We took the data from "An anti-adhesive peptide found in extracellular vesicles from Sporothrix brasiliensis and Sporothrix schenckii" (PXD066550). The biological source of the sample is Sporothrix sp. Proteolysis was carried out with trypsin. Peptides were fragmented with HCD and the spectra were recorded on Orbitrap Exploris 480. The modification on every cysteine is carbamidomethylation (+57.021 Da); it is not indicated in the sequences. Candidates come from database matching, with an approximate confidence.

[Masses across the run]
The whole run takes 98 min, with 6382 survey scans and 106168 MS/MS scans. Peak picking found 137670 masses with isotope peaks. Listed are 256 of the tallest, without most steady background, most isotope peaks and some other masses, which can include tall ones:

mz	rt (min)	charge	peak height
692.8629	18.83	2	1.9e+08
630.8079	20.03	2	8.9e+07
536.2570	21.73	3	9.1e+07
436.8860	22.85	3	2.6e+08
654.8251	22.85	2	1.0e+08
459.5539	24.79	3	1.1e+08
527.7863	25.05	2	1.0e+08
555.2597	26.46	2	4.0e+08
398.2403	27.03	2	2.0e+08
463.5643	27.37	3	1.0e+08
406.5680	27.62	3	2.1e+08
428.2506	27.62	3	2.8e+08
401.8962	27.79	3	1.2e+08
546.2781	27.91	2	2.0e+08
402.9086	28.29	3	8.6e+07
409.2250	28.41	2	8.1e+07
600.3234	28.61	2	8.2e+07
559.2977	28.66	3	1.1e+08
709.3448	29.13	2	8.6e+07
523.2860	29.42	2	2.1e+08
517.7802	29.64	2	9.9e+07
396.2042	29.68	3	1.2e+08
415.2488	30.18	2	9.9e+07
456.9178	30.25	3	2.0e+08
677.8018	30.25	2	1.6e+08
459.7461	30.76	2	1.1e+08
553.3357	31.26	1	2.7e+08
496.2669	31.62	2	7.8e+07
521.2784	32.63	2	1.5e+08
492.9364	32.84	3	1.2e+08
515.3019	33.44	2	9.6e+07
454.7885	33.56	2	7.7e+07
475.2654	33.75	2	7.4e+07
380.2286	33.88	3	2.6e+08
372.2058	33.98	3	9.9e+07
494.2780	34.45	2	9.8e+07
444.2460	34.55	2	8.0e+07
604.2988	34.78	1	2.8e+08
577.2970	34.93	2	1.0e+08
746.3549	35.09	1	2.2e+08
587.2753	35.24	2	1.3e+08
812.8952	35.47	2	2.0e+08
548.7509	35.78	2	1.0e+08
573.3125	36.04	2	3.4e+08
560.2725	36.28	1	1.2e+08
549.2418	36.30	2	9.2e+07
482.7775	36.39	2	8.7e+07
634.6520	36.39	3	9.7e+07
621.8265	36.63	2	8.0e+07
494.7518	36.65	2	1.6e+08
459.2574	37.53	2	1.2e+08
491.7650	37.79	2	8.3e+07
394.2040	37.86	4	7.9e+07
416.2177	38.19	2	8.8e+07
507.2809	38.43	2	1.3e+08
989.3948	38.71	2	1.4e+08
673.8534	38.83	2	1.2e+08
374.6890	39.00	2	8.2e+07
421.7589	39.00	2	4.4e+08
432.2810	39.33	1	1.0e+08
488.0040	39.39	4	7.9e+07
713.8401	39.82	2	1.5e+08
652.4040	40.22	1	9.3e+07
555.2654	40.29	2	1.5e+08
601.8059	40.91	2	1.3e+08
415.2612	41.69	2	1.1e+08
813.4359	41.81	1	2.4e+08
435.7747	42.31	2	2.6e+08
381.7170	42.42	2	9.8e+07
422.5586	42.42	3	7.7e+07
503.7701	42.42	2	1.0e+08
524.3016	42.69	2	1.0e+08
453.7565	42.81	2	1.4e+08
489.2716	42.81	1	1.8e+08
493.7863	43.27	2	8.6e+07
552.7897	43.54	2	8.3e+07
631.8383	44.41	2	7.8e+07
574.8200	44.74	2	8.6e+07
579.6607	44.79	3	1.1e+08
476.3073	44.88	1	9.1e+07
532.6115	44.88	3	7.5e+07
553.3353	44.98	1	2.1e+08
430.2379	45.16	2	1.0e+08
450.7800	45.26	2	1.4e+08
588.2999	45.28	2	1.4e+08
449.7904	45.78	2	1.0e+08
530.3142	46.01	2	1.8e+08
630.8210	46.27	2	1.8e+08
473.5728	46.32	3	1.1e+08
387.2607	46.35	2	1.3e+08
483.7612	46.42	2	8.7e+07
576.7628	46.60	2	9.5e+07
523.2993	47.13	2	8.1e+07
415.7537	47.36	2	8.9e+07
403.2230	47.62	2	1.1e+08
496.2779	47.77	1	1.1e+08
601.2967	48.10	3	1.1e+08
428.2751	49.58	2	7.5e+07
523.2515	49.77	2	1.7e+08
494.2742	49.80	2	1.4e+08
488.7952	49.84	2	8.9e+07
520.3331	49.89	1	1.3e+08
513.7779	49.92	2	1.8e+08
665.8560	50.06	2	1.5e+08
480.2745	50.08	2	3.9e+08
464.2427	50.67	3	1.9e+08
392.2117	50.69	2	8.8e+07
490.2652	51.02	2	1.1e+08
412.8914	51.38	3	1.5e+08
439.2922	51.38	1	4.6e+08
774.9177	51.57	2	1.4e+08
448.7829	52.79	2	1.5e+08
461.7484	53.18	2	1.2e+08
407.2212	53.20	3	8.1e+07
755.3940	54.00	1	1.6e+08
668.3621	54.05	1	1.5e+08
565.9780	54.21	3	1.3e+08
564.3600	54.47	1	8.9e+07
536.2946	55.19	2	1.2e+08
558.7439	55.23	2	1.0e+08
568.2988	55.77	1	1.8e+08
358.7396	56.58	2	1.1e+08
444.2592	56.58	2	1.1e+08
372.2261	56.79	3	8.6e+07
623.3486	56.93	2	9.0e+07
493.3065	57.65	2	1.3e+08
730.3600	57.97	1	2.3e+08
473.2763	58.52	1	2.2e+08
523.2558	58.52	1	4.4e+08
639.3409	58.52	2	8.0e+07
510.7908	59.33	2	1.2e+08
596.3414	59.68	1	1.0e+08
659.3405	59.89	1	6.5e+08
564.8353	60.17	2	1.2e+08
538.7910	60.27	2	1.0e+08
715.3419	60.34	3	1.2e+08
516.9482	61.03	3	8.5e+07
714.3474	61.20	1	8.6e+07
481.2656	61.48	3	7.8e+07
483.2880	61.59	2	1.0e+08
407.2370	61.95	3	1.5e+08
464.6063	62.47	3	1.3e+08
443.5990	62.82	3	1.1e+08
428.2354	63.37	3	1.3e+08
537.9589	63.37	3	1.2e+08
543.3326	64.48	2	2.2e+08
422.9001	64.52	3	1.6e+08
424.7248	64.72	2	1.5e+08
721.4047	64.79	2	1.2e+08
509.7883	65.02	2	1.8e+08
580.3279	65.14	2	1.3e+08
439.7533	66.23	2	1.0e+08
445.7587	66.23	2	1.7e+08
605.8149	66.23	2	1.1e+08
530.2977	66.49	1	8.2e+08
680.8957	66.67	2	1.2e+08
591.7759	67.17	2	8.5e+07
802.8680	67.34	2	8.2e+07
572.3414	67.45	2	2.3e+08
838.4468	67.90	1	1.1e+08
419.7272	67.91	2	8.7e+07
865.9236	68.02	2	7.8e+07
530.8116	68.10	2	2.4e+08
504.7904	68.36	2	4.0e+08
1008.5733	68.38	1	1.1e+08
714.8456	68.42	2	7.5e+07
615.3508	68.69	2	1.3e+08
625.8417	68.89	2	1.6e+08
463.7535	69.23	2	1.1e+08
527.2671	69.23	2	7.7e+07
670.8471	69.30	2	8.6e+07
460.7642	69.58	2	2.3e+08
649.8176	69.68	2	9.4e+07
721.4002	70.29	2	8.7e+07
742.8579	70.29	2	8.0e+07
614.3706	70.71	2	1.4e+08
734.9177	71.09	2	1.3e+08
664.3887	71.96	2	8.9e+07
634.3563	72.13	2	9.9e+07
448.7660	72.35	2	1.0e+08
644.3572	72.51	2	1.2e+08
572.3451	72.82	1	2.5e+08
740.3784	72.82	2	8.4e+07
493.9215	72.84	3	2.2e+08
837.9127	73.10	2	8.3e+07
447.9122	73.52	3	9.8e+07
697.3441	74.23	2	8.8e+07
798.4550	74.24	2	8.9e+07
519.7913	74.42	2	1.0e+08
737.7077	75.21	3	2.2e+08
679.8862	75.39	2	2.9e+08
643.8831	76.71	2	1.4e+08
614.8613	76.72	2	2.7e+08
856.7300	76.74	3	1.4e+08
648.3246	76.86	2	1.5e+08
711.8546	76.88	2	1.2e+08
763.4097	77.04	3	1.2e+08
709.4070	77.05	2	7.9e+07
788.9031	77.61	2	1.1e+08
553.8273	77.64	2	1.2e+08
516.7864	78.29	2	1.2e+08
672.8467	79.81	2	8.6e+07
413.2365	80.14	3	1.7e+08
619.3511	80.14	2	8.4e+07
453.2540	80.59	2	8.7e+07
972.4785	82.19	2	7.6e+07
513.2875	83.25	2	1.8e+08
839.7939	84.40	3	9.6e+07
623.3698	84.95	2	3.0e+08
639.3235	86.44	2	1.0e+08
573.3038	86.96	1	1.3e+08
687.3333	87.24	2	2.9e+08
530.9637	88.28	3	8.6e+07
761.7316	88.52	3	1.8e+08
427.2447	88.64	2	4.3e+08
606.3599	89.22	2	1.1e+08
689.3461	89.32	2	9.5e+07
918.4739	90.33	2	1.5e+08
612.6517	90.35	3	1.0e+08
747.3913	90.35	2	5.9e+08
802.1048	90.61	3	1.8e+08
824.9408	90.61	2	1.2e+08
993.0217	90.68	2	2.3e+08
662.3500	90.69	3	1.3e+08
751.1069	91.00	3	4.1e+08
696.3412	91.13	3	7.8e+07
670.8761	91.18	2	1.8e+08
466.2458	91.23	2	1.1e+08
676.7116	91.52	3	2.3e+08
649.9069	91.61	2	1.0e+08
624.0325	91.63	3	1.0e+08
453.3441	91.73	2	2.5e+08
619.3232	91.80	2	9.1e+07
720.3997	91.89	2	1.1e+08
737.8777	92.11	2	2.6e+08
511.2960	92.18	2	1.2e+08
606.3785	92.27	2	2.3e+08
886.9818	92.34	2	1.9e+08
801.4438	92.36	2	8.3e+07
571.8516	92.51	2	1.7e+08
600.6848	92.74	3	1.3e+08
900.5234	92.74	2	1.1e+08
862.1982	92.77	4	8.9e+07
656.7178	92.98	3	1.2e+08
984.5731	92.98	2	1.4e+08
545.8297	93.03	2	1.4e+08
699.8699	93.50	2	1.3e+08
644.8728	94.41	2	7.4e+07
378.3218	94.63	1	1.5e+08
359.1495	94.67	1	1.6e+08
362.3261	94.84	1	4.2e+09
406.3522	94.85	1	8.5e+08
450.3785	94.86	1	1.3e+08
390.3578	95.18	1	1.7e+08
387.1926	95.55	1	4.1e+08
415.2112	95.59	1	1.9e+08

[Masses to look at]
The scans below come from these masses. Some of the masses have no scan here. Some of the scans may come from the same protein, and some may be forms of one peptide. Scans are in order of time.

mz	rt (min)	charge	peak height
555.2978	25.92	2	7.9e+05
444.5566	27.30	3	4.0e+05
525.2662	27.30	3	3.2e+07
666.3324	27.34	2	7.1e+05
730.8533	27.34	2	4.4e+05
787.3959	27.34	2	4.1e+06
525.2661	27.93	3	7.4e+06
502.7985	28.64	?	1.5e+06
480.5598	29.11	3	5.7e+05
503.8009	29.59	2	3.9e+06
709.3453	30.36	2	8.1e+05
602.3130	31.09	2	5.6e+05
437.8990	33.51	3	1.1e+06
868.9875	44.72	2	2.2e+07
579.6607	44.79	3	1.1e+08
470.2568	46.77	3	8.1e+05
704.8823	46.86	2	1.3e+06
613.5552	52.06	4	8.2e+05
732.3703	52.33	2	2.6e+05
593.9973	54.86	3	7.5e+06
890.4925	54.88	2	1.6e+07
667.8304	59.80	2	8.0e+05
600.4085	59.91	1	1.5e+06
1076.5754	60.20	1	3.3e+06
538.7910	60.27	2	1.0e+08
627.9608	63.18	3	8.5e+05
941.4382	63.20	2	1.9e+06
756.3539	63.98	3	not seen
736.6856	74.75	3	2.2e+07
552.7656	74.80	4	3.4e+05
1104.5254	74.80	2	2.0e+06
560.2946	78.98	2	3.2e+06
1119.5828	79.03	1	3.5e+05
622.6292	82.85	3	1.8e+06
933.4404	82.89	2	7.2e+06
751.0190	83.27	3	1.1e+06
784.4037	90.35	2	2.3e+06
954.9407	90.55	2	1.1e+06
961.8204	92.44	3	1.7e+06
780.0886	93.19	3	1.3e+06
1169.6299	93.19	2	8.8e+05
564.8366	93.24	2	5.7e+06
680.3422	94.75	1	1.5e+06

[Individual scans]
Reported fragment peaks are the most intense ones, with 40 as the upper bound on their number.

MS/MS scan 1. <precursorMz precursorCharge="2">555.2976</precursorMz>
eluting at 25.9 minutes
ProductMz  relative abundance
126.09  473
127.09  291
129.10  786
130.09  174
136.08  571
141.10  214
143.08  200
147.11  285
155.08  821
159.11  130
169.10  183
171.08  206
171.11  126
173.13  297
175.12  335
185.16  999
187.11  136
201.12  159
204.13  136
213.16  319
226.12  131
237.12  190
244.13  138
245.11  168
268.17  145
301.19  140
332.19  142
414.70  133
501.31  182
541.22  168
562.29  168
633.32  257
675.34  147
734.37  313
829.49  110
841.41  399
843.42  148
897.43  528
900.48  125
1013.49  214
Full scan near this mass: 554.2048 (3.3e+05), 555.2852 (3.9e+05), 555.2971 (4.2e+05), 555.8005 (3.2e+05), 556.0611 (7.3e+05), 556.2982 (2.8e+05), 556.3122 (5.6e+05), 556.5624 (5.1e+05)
Annotated peaks: {"185.16": "a2", "129.10": "y1-H2O", "136.08": "imm. Y", "897.43": "y8", "213.16": "b2", "734.37": "y7", "147.11": "y1", "633.32": "y6", "130.09": "y1-NH3", "562.29": "y5", "332.19": "y3", "187.11": "y2-NH3", "204.13": "y2"}
Shortlist:
* LVYTATEQGK [99%]

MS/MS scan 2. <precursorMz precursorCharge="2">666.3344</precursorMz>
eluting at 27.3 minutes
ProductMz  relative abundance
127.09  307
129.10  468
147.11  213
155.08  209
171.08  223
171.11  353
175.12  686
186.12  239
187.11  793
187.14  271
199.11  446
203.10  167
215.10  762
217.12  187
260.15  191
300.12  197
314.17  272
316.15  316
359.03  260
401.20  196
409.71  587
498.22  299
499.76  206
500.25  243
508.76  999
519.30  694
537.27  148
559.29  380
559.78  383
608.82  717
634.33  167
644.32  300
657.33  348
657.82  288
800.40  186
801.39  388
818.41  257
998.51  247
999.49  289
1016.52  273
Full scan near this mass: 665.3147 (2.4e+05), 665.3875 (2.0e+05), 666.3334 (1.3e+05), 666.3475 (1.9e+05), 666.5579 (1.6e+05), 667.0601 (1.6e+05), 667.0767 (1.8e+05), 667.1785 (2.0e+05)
Annotated peaks: {"508.76": "y9++", "187.11": "a2", "215.10": "b2", "608.82": "y11++", "519.30": "y4", "175.12": "y1", "409.71": "y7++", "199.11": "internal TP", "801.39": "y7-NH3", "559.78": "y10++ isotope", "559.29": "y10++", "171.11": "internal TP-CO", "657.33": "parent-H2O++", "316.15": "b3", "498.22": "internal PTPSD", "999.49": "y9-NH3", "657.82": "parent-NH3++", "1016.52": "y9", "818.41": "y7", "499.76": "y9-H2O++", "300.12": "internal PSD", "401.20": "y7-NH3++", "800.40": "y7-H2O", "634.33": "y5"}
Shortlist:
* DVTPTPSDSTRR [99%]

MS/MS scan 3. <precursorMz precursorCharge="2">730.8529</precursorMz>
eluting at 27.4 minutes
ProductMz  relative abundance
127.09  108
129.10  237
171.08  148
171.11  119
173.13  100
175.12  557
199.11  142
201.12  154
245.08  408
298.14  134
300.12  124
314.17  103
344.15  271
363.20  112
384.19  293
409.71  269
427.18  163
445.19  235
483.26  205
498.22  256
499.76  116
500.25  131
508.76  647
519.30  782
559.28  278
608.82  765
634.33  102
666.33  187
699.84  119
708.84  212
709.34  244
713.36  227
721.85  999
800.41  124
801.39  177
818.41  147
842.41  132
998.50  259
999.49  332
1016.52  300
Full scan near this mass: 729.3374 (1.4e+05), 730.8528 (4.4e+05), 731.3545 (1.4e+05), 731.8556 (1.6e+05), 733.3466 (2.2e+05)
Compared with scan 2, the neutral mass is about 129.04 Da heavier. The two peak together, so the shorter may have broken off the longer in the ion source. The peaks in common include scan 2's y4, y5, y7, y7++, y9, y9++, y10++ and y11++. Moved by the same mass: scan 2's b2 to 344.15 (b3 here), b3 to 445.19 (b4 here).
Annotated peaks: {"721.85": "parent-H2O++", "519.30": "y4", "608.82": "y11++", "508.76": "y9++", "175.12": "y1", "245.08": "b2", "999.49": "y9-NH3", "1016.52": "y9", "559.28": "y10++", "344.15": "b3", "409.71": "y7++", "998.50": "y9-H2O", "498.22": "internal PTPSD", "445.19": "b4", "666.33": "y12++", "801.39": "y7-NH3", "427.18": "b4-H2O", "201.12": "internal VT", "818.41": "y7", "199.11": "internal TP", "500.25": "y9-NH3++", "800.41": "y7-H2O", "300.12": "internal PSD", "171.11": "internal TP-CO", "499.76": "y9-H2O++", "634.33": "y5", "173.13": "internal VT-CO"}
Shortlist:
* EDVTPTPSDSTRR [99%]

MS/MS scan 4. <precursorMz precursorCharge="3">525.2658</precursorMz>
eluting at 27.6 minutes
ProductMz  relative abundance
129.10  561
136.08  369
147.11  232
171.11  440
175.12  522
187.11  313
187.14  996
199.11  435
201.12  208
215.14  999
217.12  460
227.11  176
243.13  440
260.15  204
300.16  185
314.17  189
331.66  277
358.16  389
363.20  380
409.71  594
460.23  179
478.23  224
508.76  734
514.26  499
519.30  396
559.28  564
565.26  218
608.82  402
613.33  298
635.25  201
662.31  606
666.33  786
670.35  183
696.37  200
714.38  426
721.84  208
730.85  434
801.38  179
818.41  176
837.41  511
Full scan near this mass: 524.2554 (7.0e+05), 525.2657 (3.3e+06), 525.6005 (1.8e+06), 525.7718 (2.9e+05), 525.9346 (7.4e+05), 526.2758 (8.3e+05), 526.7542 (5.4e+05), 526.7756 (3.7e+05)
Relative to scan 3, this peptide measures about 113.08 Da heavier. Shared peaks include that scan's y1, y4, y7, y7++, y9++, y10++, y11++ and y12++. Shifted by that mass: that scan's b2 to 358.16 (b3 here).
Annotated peaks: {"215.14": "a2", "666.33": "y12++", "508.76": "y9++", "409.71": "y7++", "559.28": "y10++", "175.12": "y1", "243.13": "b2", "171.11": "internal TP-CO", "199.11": "internal TP", "730.85": "y13++", "608.82": "y11++", "519.30": "y4", "358.16": "b3", "721.84": "y13-H2O++", "201.12": "internal VT", "260.15": "y4++", "300.16": "internal TPT", "801.38": "y7-NH3", "460.23": "y8++", "818.41": "y7"}
Shortlist:
* IEDVTPTPSDSTRR [99%]

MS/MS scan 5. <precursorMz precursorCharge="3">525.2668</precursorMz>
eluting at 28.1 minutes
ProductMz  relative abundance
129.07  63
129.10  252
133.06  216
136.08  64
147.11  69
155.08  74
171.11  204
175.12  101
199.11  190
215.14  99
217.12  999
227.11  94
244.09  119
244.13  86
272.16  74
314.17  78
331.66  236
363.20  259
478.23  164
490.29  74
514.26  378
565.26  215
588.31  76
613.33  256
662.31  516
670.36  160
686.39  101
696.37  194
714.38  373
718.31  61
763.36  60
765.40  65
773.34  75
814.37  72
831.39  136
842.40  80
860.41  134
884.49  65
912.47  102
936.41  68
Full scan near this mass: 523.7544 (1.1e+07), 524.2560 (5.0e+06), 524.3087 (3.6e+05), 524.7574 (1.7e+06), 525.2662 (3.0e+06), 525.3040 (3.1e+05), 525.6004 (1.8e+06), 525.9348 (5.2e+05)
Annotated peaks: {"662.31": "y6", "514.26": "b4", "714.38": "b6", "363.20": "y3", "613.33": "b5", "331.66": "y6++", "565.26": "y5", "171.11": "internal TP-CO", "696.37": "b6-H2O", "199.11": "internal TP", "478.23": "y4", "860.41": "y8", "686.39": "a6", "175.12": "y1", "842.40": "y8-H2O", "763.36": "y7"}
Shortlist:
* RIEDVTPTPSDSTR [99%]

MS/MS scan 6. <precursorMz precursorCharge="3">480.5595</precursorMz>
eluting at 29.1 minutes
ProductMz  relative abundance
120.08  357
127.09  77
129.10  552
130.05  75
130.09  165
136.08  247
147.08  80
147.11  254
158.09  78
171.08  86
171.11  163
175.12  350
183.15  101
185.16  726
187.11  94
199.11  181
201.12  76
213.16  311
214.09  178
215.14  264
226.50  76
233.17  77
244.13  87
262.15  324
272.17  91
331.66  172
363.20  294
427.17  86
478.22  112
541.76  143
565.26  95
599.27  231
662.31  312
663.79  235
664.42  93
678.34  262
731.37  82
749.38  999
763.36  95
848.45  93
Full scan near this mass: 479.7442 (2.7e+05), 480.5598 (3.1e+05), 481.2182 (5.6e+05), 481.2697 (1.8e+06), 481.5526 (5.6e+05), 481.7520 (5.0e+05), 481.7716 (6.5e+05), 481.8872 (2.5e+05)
Compared with scan 4, this peptide measures about 134.12 Da lighter. Shared peaks include scan 4's y1. Shifted by that mass, divided by the ion's charge: scan 4's y12++ to 599.27 (y11++ here), y13++ to 663.79 (y12++ here).
Annotated peaks: {"175.12": "y1", "662.31": "y6", "363.20": "y3", "215.14": "a2", "663.79": "y12++", "599.27": "y11++", "331.66": "y6++", "478.22": "y4", "565.26": "y5", "763.36": "y7", "158.09": "y1-NH3"}
Shortlist:
* IEDVTPTPSDSTR plus a sodium ion in place of a proton (+21.982 Da), site not determined [90%]

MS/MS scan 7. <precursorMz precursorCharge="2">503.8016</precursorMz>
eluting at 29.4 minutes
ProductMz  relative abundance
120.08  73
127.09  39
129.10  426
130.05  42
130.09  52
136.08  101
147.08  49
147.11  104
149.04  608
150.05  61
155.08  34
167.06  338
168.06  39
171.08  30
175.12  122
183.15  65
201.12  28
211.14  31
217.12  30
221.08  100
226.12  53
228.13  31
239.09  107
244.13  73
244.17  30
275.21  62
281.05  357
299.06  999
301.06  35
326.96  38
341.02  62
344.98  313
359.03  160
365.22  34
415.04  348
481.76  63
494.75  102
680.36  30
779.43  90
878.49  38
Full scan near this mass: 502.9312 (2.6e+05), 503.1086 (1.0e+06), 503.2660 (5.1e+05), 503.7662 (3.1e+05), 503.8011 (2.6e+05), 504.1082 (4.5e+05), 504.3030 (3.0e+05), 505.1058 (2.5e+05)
Annotated peaks: {"129.10": "y1-H2O", "147.11": "y1", "779.43": "y7", "120.08": "imm. F", "130.09": "y1-NH3", "878.49": "y8", "365.22": "y3", "211.14": "b2-NH3", "680.36": "y6", "201.12": "y2-NH3"}
Shortlist:
* KVVSEVFAK [90%]

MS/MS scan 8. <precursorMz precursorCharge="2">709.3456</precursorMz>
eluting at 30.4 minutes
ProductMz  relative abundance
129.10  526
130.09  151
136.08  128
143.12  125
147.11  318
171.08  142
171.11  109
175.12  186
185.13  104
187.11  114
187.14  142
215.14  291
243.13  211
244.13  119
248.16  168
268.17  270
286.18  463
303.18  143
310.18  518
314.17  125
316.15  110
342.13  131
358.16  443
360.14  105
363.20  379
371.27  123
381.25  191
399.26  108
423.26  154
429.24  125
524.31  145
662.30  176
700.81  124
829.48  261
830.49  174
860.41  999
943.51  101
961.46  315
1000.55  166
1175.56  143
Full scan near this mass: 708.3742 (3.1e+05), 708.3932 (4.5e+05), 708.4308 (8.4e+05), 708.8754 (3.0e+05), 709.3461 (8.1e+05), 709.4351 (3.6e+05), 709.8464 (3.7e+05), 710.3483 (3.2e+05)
Compared with scan 4, the neutral mass is about 156.10 Da lighter. Shared peaks include that scan's b2, b3 and y1. Shifted by that mass: that scan's y4 to 363.20 (y3 here).
Annotated peaks: {"860.41": "y8", "358.16": "b3", "363.20": "y3", "961.46": "y9", "215.14": "a2", "243.13": "b2", "175.12": "y1", "1175.56": "y11", "316.15": "internal DVT"}
Shortlist:
* IEDVTPTPSDSTR [99%]

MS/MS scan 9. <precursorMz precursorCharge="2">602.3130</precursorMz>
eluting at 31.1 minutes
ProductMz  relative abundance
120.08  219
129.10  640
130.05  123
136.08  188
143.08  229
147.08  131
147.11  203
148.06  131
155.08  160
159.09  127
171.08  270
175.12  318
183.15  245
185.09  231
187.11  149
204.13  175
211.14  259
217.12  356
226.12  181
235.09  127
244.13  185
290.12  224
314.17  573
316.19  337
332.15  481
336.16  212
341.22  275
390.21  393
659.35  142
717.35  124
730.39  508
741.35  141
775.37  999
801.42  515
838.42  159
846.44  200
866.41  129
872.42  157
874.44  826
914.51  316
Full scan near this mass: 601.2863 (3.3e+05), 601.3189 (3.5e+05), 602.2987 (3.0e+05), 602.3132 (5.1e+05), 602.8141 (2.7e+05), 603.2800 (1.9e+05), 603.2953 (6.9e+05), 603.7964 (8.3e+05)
Annotated peaks: {"801.42": "y8", "730.39": "y7", "175.12": "y1", "914.51": "y9", "143.08": "b2", "290.12": "b3", "226.12": "b3-CH4SO", "659.35": "y6"}
Shortlist:
* AAM(ox)LAAQDVAAR [99%]

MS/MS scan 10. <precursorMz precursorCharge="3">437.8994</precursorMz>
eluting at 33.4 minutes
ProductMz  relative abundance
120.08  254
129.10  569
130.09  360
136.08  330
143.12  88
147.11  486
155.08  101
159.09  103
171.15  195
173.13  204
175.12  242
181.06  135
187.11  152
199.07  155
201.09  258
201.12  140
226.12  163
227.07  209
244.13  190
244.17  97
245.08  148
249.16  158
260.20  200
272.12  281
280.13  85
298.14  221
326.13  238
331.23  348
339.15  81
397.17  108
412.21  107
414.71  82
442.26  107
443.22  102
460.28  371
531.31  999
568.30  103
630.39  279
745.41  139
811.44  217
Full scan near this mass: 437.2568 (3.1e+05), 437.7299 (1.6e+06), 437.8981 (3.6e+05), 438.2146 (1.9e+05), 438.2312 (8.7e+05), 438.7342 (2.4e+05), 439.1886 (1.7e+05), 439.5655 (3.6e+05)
Annotated peaks: {"136.08": "imm. Y", "175.12": "y1", "568.30": "y5", "443.22": "y8++", "414.71": "y7++"}
Shortlist:
* VLVDGPYGHAQR [85%]
* other [15%]
Likely co-fragmented peptide: EDVAEALK (2+), giving y1 147.11, b2 245.08, y2 260.20, y3 331.23, y4 460.28, y5 531.31, y6 630.39, y7 745.41

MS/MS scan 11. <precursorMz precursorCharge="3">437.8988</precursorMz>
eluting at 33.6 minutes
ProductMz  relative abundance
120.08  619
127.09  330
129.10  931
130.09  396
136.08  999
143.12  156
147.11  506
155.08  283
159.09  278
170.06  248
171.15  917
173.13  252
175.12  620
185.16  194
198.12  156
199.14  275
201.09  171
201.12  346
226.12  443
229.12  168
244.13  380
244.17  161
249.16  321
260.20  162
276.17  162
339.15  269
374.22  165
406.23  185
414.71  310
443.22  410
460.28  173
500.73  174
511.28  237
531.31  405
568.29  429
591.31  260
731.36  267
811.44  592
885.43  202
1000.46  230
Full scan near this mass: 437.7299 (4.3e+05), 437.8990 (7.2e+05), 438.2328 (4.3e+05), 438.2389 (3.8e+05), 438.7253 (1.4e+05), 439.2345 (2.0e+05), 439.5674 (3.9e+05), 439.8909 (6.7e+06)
The same precursor as scan 10 and at about the same time. Recurring here: scan 10's y1, y5, y7++ and y8++.
Annotated peaks: {"136.08": "imm. Y", "175.12": "y1", "568.29": "y5", "443.22": "y8++", "414.71": "y7++", "731.36": "y6", "511.28": "y4", "1000.46": "y9", "885.43": "y8", "185.16": "a2", "500.73": "y9++", "374.22": "y3"}
Shortlist:
* VLVDGPYGHAQR [99%]

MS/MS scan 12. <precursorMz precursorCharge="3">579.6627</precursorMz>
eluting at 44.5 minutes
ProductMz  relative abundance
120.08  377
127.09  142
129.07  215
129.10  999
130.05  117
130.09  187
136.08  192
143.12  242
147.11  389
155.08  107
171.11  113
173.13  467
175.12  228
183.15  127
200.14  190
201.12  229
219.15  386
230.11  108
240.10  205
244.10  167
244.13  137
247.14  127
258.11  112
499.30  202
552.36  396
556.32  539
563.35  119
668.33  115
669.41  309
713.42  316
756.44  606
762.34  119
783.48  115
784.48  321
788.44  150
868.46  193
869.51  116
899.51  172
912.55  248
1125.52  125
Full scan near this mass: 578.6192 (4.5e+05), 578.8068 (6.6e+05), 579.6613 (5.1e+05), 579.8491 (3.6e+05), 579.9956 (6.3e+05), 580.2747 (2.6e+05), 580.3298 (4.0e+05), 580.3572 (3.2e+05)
Annotated peaks: {"756.44": "y7", "556.32": "y5", "173.13": "a2", "669.41": "y6", "201.12": "b2", "175.12": "y1", "499.30": "y4", "868.46": "b8"}
Shortlist:
* TVKPAQENISLGPQVR [90%]

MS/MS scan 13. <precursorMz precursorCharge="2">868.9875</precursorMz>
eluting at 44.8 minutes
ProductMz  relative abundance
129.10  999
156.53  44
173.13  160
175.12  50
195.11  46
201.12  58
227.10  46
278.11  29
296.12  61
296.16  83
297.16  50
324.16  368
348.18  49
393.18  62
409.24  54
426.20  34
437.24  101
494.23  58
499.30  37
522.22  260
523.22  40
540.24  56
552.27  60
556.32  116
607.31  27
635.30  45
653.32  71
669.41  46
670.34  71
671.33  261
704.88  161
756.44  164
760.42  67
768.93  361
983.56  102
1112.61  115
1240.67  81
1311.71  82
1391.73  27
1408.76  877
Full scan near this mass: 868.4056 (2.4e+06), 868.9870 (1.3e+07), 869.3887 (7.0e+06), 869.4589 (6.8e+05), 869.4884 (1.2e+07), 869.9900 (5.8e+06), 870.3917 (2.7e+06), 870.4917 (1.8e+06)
Same neutral mass as scan 12, in a different charge state and at about the same time. Shared peaks include that scan's b2, y1, y4, y5, y6 and y7.
Annotated peaks: {"1408.76": "y13", "768.93": "y14++", "756.44": "y7", "704.88": "y13++", "173.13": "a2", "556.32": "y5", "1112.61": "y10", "983.56": "y9", "1311.71": "y12", "1240.67": "y11", "760.42": "y14-NH3++", "201.12": "b2", "540.24": "internal PAQEN", "409.24": "b4-NH3", "297.16": "internal PAQ", "175.12": "y1", "669.41": "y6", "499.30": "y4", "426.20": "internal PAQE", "1391.73": "y13-NH3"}
Shortlist:
* TVKPAQENISLGPQVR [99%]

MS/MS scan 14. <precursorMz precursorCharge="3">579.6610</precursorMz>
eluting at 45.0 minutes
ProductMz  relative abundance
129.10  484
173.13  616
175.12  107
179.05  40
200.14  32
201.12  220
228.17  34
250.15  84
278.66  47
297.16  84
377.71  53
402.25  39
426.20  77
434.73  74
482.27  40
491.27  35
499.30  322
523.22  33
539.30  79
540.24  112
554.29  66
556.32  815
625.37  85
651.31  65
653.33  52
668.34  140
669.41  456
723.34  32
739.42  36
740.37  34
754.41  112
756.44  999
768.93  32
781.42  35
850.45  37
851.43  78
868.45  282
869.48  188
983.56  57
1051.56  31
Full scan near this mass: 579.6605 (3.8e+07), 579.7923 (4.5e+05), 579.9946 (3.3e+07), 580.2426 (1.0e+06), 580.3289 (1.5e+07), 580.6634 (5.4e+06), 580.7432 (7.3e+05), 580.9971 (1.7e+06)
Same neutral mass as scan 13, in a different charge state and at about the same time. The peaks in common include scan 13's b2, y1, y4, y5, y6, y7, y9 and y14++.
Annotated peaks: {"756.44": "y7", "556.32": "y5", "173.13": "a2", "669.41": "y6", "499.30": "y4", "868.45": "b8", "201.12": "b2", "754.41": "b7", "540.24": "internal PAQEN", "175.12": "y1", "625.37": "b6", "250.15": "y4++", "297.16": "internal PAQ", "539.30": "y5-NH3", "426.20": "internal PAQE", "434.73": "b8++", "983.56": "y9", "377.71": "b7++", "278.66": "y5++", "482.27": "y4-NH3", "402.25": "y3", "850.45": "b8-H2O", "739.42": "y7-NH3", "491.27": "b9++", "228.17": "internal VK", "768.93": "y14++"}
Shortlist:
* TVKPAQENISLGPQVR [99%]

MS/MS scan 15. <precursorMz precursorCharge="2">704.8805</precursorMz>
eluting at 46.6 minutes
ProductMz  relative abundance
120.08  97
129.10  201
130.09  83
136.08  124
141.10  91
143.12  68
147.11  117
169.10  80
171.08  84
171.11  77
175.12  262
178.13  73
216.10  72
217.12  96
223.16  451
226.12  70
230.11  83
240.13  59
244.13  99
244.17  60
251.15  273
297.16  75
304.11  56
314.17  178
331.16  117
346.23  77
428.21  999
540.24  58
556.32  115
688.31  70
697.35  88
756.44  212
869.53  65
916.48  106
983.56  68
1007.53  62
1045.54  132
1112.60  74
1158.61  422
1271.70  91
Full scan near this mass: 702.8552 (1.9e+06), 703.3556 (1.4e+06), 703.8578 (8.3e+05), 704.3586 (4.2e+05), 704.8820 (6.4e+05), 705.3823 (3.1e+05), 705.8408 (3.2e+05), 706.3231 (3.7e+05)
Relative to scan 13, the neutral mass is about 328.21 Da lighter. Recurring here: that scan's y1, y5, y7, y9 and y10.
Annotated peaks: {"175.12": "y1", "756.44": "y7", "556.32": "y5", "141.10": "a2", "169.10": "b2", "297.16": "b3", "1112.60": "y10", "983.56": "y9", "869.53": "y8", "1007.53": "b10", "540.24": "b5"}
Shortlist:
* PAQENISLGPQVR [99%]

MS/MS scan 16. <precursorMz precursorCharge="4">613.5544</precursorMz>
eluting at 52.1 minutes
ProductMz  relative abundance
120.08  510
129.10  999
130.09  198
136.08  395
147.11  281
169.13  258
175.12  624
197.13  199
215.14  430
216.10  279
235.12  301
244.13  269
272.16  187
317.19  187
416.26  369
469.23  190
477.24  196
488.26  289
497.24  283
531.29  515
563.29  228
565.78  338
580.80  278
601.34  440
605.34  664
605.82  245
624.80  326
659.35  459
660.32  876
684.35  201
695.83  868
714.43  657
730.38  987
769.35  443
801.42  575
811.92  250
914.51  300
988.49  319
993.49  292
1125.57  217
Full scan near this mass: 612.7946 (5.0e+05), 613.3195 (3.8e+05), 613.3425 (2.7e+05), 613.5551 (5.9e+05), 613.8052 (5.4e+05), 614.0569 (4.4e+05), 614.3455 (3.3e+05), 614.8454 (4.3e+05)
Relative to scan 9, this peptide measures about 1247.58 Da heavier. Recurring here: that scan's y1, y6, y7, y8 and y9.
Annotated peaks: {"730.38": "y7", "660.32": "b12++", "695.83": "b13++", "175.12": "y1", "801.42": "y8", "531.29": "y5", "659.35": "y6", "769.35": "b14++", "136.08": "imm. Y", "416.26": "y4", "624.80": "b11++", "914.51": "y9", "317.19": "y3"}
Shortlist:
* VKADRDESSPYAAM(ox)LAAQDVAAR [98%]

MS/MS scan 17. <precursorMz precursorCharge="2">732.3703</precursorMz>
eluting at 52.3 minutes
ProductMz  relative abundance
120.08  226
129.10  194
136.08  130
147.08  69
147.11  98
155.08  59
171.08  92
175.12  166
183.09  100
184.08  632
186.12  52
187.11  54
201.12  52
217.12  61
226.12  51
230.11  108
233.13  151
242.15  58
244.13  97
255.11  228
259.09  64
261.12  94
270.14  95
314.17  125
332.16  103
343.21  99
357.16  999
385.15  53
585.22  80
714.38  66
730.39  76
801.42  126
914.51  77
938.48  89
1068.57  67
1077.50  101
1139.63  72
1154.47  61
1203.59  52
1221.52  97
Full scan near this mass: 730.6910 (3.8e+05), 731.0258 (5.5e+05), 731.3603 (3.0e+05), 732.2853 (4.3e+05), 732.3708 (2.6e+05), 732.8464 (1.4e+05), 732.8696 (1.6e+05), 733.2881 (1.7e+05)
Relative to scan 9, the neutral mass is about 260.11 Da heavier. Shared peaks include that scan's y1, y7, y8 and y9.
Annotated peaks: {"175.12": "y1", "233.13": "a2", "136.08": "imm. Y", "801.42": "y8", "332.16": "b3", "261.12": "b2", "914.51": "y9", "730.39": "y7"}
Shortlist:
* PYAAM(ox)LAAQDVAAR [90%]

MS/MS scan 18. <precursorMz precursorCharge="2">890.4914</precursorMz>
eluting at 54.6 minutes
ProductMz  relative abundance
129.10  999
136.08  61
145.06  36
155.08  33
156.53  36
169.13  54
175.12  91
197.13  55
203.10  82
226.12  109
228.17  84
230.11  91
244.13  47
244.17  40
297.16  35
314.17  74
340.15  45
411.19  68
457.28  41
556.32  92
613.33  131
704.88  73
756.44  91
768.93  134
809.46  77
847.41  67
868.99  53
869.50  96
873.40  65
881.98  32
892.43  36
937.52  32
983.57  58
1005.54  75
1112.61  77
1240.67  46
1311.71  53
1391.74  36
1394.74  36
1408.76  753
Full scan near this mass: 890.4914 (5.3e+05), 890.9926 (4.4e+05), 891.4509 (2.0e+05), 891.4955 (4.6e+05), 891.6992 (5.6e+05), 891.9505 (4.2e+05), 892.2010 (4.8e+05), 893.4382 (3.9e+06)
Relative to scan 12, this peptide measures about 43.00 Da heavier. Recurring here: that scan's y1, y5 and y7. Moved by the same mass: that scan's b2 to 244.13.
Annotated peaks: {"1408.76": "y13", "768.93": "y14++", "226.12": "b2-H2O", "556.32": "y5", "175.12": "y1", "756.44": "y7", "228.17": "internal VK", "809.46": "y15-H2O++", "1112.61": "y10", "704.88": "y13++", "983.57": "y9", "1311.71": "y12", "244.13": "b2", "1240.67": "y11", "1391.74": "y13-NH3", "145.06": "b1", "297.16": "internal PAQ", "155.08": "internal GP", "881.98": "parent-NH3++"}
Shortlist:
* (carb)-TVKPAQENISLGPQVR [85%]
* other [15%]

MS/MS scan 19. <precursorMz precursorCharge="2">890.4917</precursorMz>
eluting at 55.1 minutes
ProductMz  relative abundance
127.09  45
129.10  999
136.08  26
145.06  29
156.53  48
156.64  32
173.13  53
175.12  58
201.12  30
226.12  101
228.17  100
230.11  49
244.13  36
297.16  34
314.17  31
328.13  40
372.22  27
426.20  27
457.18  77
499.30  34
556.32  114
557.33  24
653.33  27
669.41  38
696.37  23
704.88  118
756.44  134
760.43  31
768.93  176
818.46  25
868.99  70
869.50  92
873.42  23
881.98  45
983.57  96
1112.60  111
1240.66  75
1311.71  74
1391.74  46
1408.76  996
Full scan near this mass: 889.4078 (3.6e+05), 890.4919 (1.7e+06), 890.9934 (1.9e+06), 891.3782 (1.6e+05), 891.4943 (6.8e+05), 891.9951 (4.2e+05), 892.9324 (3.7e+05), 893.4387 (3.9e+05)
The same precursor as scan 18. Recurring here: scan 18's y7, y9, y10, y11, y12, y13, y13++ and y14++.
Annotated peaks: {"1408.76": "y13", "768.93": "y14++", "756.44": "y7", "704.88": "y13++", "556.32": "y5", "1112.60": "y10", "226.12": "b2-H2O", "228.17": "internal VK", "983.57": "y9", "1240.66": "y11", "1311.71": "y12", "175.12": "y1", "173.13": "internal IS-CO", "1391.74": "y13-NH3", "881.98": "parent-NH3++", "669.41": "y6", "244.13": "b2", "297.16": "internal PAQ", "499.30": "y4", "201.12": "internal IS", "145.06": "b1", "372.22": "b3", "426.20": "internal PAQE", "653.33": "internal PAQENI", "818.46": "y15++", "696.37": "y13-NH3++"}
Shortlist:
* (carb)-TVKPAQENISLGPQVR [90%]

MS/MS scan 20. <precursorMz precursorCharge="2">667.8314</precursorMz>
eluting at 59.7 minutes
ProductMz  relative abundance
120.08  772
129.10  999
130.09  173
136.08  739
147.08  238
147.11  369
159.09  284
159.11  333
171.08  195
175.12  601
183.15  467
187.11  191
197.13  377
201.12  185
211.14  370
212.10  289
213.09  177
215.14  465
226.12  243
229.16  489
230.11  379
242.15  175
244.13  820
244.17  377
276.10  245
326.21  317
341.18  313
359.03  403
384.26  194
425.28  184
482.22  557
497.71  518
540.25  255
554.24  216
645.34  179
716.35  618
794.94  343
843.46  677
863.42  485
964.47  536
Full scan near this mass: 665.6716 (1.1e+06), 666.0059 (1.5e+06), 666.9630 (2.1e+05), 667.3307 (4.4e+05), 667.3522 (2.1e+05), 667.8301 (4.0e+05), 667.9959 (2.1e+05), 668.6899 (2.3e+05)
Annotated peaks: {"120.08": "imm. F", "716.35": "y6", "964.47": "y8", "863.42": "y7", "215.14": "a2", "276.10": "y2"}
Shortlist:
* ELQTFGNLRPC [85%]
* other [15%]

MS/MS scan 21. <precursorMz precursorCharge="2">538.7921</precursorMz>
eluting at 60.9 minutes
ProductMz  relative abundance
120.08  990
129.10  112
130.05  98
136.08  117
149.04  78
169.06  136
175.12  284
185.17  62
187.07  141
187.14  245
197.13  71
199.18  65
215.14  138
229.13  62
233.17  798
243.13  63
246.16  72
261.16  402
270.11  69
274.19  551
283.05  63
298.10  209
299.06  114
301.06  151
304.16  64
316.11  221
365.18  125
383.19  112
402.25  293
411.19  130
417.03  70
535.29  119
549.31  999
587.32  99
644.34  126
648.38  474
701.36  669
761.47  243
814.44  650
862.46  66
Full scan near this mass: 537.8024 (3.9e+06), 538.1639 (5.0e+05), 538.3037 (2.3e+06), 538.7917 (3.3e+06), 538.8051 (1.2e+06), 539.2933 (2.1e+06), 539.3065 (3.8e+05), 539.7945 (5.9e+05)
Annotated peaks: {"549.31": "y5", "120.08": "imm. F", "648.38": "y6", "402.25": "y4", "175.12": "y1", "761.47": "y7", "316.11": "b3", "298.10": "b3-H2O", "187.07": "b2", "215.14": "internal EL-CO", "169.06": "b2-H2O", "411.19": "b4-H2O", "246.16": "y2", "304.16": "internal VFG", "243.13": "internal EL", "229.13": "y2-NH3"}
Shortlist:
* EGELVFGVAR [99%]

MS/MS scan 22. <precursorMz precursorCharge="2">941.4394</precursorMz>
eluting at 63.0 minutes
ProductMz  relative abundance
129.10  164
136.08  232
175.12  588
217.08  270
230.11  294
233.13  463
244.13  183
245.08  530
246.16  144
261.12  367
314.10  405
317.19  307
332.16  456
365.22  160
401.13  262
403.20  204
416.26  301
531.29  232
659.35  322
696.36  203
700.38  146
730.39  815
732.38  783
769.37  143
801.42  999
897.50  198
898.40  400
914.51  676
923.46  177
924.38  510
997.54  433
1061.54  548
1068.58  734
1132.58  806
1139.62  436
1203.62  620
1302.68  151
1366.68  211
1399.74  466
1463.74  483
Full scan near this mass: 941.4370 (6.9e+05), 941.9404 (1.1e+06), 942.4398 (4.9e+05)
Against scan 17, the neutral mass is about 418.14 Da heavier. Shared peaks include that scan's y1, y7, y8 and y9.
Annotated peaks: {"801.42": "y8", "730.39": "y7", "1132.58": "y11", "732.38": "y14++", "1068.58": "y11-CH4SO", "914.51": "y9", "1203.62": "y12", "175.12": "y1", "1061.54": "y10", "245.08": "b2", "1463.74": "y14", "1399.74": "y14-CH4SO", "233.13": "internal PY-CO", "332.16": "internal PYA", "1139.62": "y12-CH4SO", "997.54": "y10-CH4SO", "314.10": "b3-H2O", "261.12": "internal PY", "659.35": "y6", "317.19": "y3", "416.26": "y4", "217.08": "a2", "401.13": "b4-H2O", "136.08": "imm. Y", "531.29": "y5", "1366.68": "y13", "403.20": "internal PYAA", "1302.68": "y13-CH4SO", "700.38": "y14-CH4SO++", "246.16": "y2"}
Shortlist:
* DESSPYAAM(ox)LAAQDVAAR [99%]

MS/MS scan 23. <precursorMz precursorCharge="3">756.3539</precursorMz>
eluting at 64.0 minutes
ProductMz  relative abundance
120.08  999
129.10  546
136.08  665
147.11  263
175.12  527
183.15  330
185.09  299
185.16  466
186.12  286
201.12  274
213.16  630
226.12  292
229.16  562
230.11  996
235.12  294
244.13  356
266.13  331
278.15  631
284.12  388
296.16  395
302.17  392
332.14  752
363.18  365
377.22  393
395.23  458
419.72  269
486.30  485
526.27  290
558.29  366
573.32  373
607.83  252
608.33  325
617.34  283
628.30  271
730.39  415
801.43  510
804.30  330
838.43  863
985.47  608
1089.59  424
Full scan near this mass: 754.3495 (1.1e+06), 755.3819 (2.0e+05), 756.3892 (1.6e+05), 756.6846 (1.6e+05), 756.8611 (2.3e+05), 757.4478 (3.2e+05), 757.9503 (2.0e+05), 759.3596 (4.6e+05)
Annotated peaks: {"136.08": "imm. Y", "175.12": "y1", "801.43": "y8", "730.39": "y7", "558.29": "y11-NH3++", "804.30": "b7"}
Shortlist:
* (carb)-ADRDESSPYAAM(ox)LAAQDVAAR [25%]
* other [75%]

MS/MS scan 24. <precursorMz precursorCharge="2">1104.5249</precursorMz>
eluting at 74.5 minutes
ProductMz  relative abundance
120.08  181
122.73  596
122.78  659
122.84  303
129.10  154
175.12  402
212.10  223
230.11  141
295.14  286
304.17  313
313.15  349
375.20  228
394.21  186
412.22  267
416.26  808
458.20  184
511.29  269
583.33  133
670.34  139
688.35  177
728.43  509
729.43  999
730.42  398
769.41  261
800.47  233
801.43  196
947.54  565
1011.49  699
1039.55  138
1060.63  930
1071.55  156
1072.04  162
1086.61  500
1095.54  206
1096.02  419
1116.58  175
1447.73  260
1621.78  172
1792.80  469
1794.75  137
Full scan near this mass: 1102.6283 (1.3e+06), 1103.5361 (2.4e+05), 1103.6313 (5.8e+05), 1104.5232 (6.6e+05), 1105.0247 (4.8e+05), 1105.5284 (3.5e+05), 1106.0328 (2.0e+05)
Relative to scan 16, the neutral mass is about 243.15 Da lighter. Recurring here: that scan's y1, y4 and y8.
Annotated peaks: {"416.26": "y4", "1011.49": "y19++", "1792.80": "b17", "1096.02": "parent-NH3++", "175.12": "y1", "1447.73": "y14", "801.43": "y8", "458.20": "b4", "1116.58": "y11", "1621.78": "y16"}
Shortlist:
* ADRDESSPYAAMLAAQDVAAR [90%]

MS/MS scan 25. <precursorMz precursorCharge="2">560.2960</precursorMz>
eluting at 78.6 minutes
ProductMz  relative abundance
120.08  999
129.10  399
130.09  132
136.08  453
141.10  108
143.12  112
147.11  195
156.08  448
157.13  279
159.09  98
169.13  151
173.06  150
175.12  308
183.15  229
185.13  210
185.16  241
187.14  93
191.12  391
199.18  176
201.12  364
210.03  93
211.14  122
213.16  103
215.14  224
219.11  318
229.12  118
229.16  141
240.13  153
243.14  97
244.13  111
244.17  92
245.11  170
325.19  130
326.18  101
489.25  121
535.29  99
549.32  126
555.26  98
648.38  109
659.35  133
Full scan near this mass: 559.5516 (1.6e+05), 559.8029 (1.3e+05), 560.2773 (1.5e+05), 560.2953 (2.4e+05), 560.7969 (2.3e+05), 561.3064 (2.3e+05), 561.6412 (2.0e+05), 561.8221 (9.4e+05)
Annotated peaks: {"120.08": "imm. F", "175.12": "y1", "173.06": "b1", "549.32": "y5", "648.38": "y6"}
Shortlist:
* (carb)-EGELVFGVAR [35%]
* other [65%]

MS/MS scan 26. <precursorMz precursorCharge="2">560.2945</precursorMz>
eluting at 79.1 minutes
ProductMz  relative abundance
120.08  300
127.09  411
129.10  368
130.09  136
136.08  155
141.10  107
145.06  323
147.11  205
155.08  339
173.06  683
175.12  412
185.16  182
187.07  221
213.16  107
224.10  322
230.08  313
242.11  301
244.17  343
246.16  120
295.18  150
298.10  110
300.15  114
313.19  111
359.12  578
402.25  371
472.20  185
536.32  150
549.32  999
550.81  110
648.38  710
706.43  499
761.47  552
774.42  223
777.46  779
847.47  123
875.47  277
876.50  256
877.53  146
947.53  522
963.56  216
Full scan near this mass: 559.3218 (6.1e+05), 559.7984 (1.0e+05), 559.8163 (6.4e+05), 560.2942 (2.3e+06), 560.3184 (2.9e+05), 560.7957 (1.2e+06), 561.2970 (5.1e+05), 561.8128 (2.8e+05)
Against scan 21, this peptide measures about 43.00 Da heavier. The peaks in common include scan 21's y1, y2, y4, y5, y6 and y7. Shifted by that mass: that scan's b2 to 230.08, b3 to 359.12.
Annotated peaks: {"549.32": "y5", "648.38": "y6", "173.06": "b1", "359.12": "b3", "761.47": "y7", "947.53": "y9", "175.12": "y1", "402.25": "y4", "145.06": "a1", "230.08": "b2", "120.08": "imm. F", "187.07": "internal GE", "472.20": "b4", "185.16": "internal LV-CO", "246.16": "y2", "300.15": "internal GEL", "213.16": "internal LV"}
Shortlist:
* (carb)-EGELVFGVAR [90%]

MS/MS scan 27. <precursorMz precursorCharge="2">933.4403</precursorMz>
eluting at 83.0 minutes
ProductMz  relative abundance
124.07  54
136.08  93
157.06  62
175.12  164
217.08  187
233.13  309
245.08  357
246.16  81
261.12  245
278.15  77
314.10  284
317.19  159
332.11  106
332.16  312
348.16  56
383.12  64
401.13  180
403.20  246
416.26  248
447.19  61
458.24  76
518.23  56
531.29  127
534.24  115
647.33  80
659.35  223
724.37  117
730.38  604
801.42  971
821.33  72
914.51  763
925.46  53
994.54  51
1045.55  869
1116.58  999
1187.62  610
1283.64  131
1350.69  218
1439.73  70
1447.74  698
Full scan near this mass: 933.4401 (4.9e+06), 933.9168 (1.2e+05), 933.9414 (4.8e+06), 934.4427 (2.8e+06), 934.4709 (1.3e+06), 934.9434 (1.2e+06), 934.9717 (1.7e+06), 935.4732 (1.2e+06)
Relative to scan 22, this peptide measures about 16.00 Da lighter. Recurring here: that scan's y2, y3, y4, y5, y6, y7, y8 and y9. Moved by the same mass: that scan's y10 to 1045.55, y11 to 1116.58, y12 to 1187.62, y13 to 1350.69, y14 to 1447.74.
Annotated peaks: {"1116.58": "y11", "801.42": "y8", "1045.55": "y10", "914.51": "y9", "1447.74": "y14", "1187.62": "y12", "730.38": "y7", "245.08": "b2", "332.16": "internal PYA", "233.13": "internal PY-CO", "314.10": "b3-H2O", "416.26": "y4", "403.20": "internal PYAA", "261.12": "internal PY", "659.35": "y6", "1350.69": "y13", "217.08": "a2", "401.13": "b4-H2O", "175.12": "y1", "317.19": "y3", "531.29": "y5", "724.37": "y14++", "534.24": "internal PYAAM", "332.11": "b3", "136.08": "imm. Y", "246.16": "y2", "647.33": "internal PYAAML", "821.33": "b8", "348.16": "internal SPY"}
Shortlist:
* DESSPYAAMLAAQDVAAR [99%]

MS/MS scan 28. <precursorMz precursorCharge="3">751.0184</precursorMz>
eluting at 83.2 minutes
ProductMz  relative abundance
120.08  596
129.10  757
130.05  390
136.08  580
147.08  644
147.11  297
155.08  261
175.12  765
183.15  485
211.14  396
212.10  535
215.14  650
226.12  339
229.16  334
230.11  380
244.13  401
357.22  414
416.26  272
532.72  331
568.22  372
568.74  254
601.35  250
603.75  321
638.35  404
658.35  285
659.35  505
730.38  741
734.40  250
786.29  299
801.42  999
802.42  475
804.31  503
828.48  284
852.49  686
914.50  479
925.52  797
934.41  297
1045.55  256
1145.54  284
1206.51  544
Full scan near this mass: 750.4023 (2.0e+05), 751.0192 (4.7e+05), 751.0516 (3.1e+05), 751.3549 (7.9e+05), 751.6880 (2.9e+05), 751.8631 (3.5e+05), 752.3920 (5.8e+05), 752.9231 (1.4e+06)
Annotated peaks: {"801.42": "y8", "175.12": "y1", "730.38": "y7", "136.08": "imm. Y", "1206.51": "b11", "804.31": "b7", "914.50": "y9", "532.72": "b9++", "603.75": "b11++", "416.26": "y4", "1045.55": "y10"}
Shortlist:
* (carb)-ADRDESSPYAAMLAAQDVAAR [30%]
* other [70%]

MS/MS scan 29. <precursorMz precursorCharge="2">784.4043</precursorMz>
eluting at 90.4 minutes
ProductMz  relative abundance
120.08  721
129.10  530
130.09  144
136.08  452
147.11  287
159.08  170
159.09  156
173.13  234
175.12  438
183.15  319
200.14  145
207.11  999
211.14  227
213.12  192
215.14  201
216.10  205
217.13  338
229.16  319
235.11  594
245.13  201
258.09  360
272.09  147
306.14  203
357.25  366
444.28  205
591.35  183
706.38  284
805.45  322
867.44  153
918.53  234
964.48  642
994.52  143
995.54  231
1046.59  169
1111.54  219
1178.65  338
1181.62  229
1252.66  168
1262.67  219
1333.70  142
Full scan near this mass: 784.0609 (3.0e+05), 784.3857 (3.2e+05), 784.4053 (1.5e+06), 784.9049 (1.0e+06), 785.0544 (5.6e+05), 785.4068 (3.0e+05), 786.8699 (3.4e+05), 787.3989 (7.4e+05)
Annotated peaks: {"207.11": "a2", "120.08": "imm. F", "235.11": "b2", "129.10": "y1-H2O", "357.25": "y3", "805.45": "y7", "183.15": "internal PL-CO", "147.11": "y1", "706.38": "y6", "918.53": "y8", "211.14": "internal PL", "1262.67": "y11", "444.28": "y4", "306.14": "b3", "591.35": "y5", "159.08": "internal AS", "1046.59": "y9", "130.09": "y1-NH3", "1333.70": "y12"}
Shortlist:
* SFASEQLVDFSPLK [99%]

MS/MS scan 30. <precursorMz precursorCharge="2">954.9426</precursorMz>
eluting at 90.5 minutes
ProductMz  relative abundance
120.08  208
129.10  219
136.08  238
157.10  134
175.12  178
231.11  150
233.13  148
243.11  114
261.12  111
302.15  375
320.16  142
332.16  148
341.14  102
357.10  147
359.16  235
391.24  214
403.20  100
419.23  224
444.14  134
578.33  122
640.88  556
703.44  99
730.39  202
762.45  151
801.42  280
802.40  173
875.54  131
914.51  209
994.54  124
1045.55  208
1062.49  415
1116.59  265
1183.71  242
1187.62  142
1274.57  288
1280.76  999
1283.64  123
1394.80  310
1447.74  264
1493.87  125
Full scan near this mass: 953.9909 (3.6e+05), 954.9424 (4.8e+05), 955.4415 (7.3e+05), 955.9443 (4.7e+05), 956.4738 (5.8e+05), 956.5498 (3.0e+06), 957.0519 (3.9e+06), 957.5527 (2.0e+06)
Annotated peaks: {"801.42": "y8", "1116.59": "y11", "1447.74": "y14", "136.08": "imm. Y", "914.51": "y9", "1045.55": "y10", "730.39": "y7", "175.12": "y1", "802.40": "y16-H2O++", "332.16": "internal PYA", "357.10": "b3-H2O", "1187.62": "y12", "444.14": "b4-H2O", "403.20": "internal PYAA"}
Shortlist:
* (carb)-DESSPYAAMLAAQDVAAR [35%]
* other [65%]

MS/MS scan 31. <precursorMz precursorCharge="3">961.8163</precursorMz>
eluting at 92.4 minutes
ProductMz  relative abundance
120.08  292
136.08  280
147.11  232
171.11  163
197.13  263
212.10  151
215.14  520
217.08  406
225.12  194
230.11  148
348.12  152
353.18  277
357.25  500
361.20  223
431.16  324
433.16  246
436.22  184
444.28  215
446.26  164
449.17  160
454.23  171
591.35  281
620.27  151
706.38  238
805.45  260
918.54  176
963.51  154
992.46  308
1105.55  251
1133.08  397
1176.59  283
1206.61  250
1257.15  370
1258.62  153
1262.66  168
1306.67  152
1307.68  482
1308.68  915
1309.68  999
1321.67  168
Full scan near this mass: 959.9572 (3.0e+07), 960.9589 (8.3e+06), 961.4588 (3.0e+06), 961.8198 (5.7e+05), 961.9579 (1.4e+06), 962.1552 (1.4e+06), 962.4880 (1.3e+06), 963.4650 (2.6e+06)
Against scan 29, the neutral mass is about 1315.63 Da heavier. Shared peaks include scan 29's y1, y3, y4, y5, y6, y7, y8 and y11.
Annotated peaks: {"215.14": "a2", "357.25": "y3", "1133.08": "y20++", "120.08": "imm. F", "591.35": "y5", "353.18": "b3-H2O", "805.45": "y7", "1206.61": "y21++", "706.38": "y6", "147.11": "y1", "444.28": "y4", "225.12": "b2-H2O", "918.54": "y8", "454.23": "b4-H2O", "1262.66": "y11"}
Shortlist:
* ELQTFGNLRPCSFASEQLVDFSPLK [90%]

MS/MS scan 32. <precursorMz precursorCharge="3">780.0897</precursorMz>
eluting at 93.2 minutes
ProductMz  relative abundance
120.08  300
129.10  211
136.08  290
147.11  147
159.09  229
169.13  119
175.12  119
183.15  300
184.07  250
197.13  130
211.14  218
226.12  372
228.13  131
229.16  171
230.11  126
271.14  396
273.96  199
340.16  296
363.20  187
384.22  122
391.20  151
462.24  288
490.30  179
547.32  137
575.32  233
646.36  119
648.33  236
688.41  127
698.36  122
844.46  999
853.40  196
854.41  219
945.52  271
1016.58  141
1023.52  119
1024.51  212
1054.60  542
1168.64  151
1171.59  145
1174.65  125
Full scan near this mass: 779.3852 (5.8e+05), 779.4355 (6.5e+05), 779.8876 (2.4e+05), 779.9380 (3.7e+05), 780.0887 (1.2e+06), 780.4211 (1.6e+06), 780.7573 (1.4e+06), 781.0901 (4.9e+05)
Annotated peaks: {"844.46": "y7", "1054.60": "y9", "340.16": "internal PQN", "136.08": "imm. Y", "648.33": "y5", "575.32": "b6", "159.09": "imm. W", "129.10": "y1-H2O", "363.20": "a4", "391.20": "b4", "1168.64": "y10", "147.11": "y1", "547.32": "a6", "228.13": "b3", "688.41": "b7"}
Shortlist:
* LGGYLALAADPQNPLPVWSLDK [90%]

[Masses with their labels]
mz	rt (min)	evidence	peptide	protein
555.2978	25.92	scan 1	LVYTATEQGK	ROK1
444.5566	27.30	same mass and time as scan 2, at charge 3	DVTPTPSDSTRR	RPS14B
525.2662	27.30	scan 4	IEDVTPTPSDSTRR	RPS14B
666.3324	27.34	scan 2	DVTPTPSDSTRR	RPS14B
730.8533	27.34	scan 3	EDVTPTPSDSTRR	RPS14B
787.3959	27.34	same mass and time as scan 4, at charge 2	IEDVTPTPSDSTRR	RPS14B
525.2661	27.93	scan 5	RIEDVTPTPSDSTR	RPS14B
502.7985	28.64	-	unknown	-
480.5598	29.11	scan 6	IEDVTPTPSDSTR plus a sodium ion in place of a proton (+21.982 Da), site not determined	RPS14B
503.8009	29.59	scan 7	KVVSEVFAK	a variant or close relative of 3-isopropylmalate dehydrogenase (A0ABP0BV60)
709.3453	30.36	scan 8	IEDVTPTPSDSTR	RPS14B
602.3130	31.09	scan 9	AAM(ox)LAAQDVAAR	RPS14B
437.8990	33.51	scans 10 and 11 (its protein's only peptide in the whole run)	VLVDGPYGHAQR	FAD-binding FR-type domain-containing protein (A0ABP0CGG1) (rests on one peptide)
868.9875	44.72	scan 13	TVKPAQENISLGPQVR	RPS14B
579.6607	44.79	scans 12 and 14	TVKPAQENISLGPQVR	RPS14B
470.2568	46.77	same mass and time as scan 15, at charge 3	PAQENISLGPQVR	RPS14B
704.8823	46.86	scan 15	PAQENISLGPQVR	RPS14B
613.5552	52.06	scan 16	VKADRDESSPYAAM(ox)LAAQDVAAR	RPS14B
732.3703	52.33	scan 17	PYAAM(ox)LAAQDVAAR	RPS14B
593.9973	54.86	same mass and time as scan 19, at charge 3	(carb)-TVKPAQENISLGPQVR	RPS14B
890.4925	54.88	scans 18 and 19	(carb)-TVKPAQENISLGPQVR	RPS14B
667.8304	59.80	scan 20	ELQTFGNLRPC	3-isopropylmalate dehydrogenase (A0ABP0BV60)
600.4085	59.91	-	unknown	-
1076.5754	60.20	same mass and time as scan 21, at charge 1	EGELVFGVAR	RPS14B
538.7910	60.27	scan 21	EGELVFGVAR	RPS14B
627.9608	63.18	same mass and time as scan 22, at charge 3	DESSPYAAM(ox)LAAQDVAAR	RPS14B
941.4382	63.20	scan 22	DESSPYAAM(ox)LAAQDVAAR	RPS14B
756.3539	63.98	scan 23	(carb)-ADRDESSPYAAM(ox)LAAQDVAAR (only a guess)	RPS14B, if the peptide is right
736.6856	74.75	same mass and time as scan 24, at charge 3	ADRDESSPYAAMLAAQDVAAR	RPS14B
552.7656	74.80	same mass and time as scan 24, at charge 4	ADRDESSPYAAMLAAQDVAAR	RPS14B
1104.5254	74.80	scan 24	ADRDESSPYAAMLAAQDVAAR	RPS14B
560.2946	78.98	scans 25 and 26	(carb)-EGELVFGVAR	RPS14B
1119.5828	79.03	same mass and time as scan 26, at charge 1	(carb)-EGELVFGVAR	RPS14B
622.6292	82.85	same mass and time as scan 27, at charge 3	DESSPYAAMLAAQDVAAR	RPS14B
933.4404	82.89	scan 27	DESSPYAAMLAAQDVAAR	RPS14B
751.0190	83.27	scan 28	(carb)-ADRDESSPYAAMLAAQDVAAR (only a guess)	RPS14B, if the peptide is right
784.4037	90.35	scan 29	SFASEQLVDFSPLK	3-isopropylmalate dehydrogenase (A0ABP0BV60)
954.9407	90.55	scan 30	(carb)-DESSPYAAMLAAQDVAAR (only a guess)	RPS14B, if the peptide is right
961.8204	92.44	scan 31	ELQTFGNLRPCSFASEQLVDFSPLK	3-isopropylmalate dehydrogenase (A0ABP0BV60)
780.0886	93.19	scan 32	LGGYLALAADPQNPLPVWSLDK	a variant or close relative of 3-isopropylmalate dehydrogenase (A0ABP0BV60)
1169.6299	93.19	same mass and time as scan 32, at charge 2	LGGYLALAADPQNPLPVWSLDK	a variant or close relative of 3-isopropylmalate dehydrogenase (A0ABP0BV60)
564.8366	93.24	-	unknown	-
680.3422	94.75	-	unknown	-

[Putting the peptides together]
- Scans 2, 3, 4, 5, 6, 8, 9, 12, 13, 14, 15, 16, 17, 18, 19, 21, 22, 24, 26 and 27: 13 peptides of Ribosomal 40S subunit protein S14B (RPS14B, A0ABP0B6M0, Sporothrix eucalyptigena). These scans cover residues 6-31, 61-83 and 127-141 of its 150 residues. Scans 23, 25, 28 and 30 may belong here too.
- Scans 7, 20, 29, 31 and 32: 5 peptides of 3-isopropylmalate dehydrogenase (LEU2_1, A0ABP0BV60, Sporothrix eucalyptigena) or of its close relatives.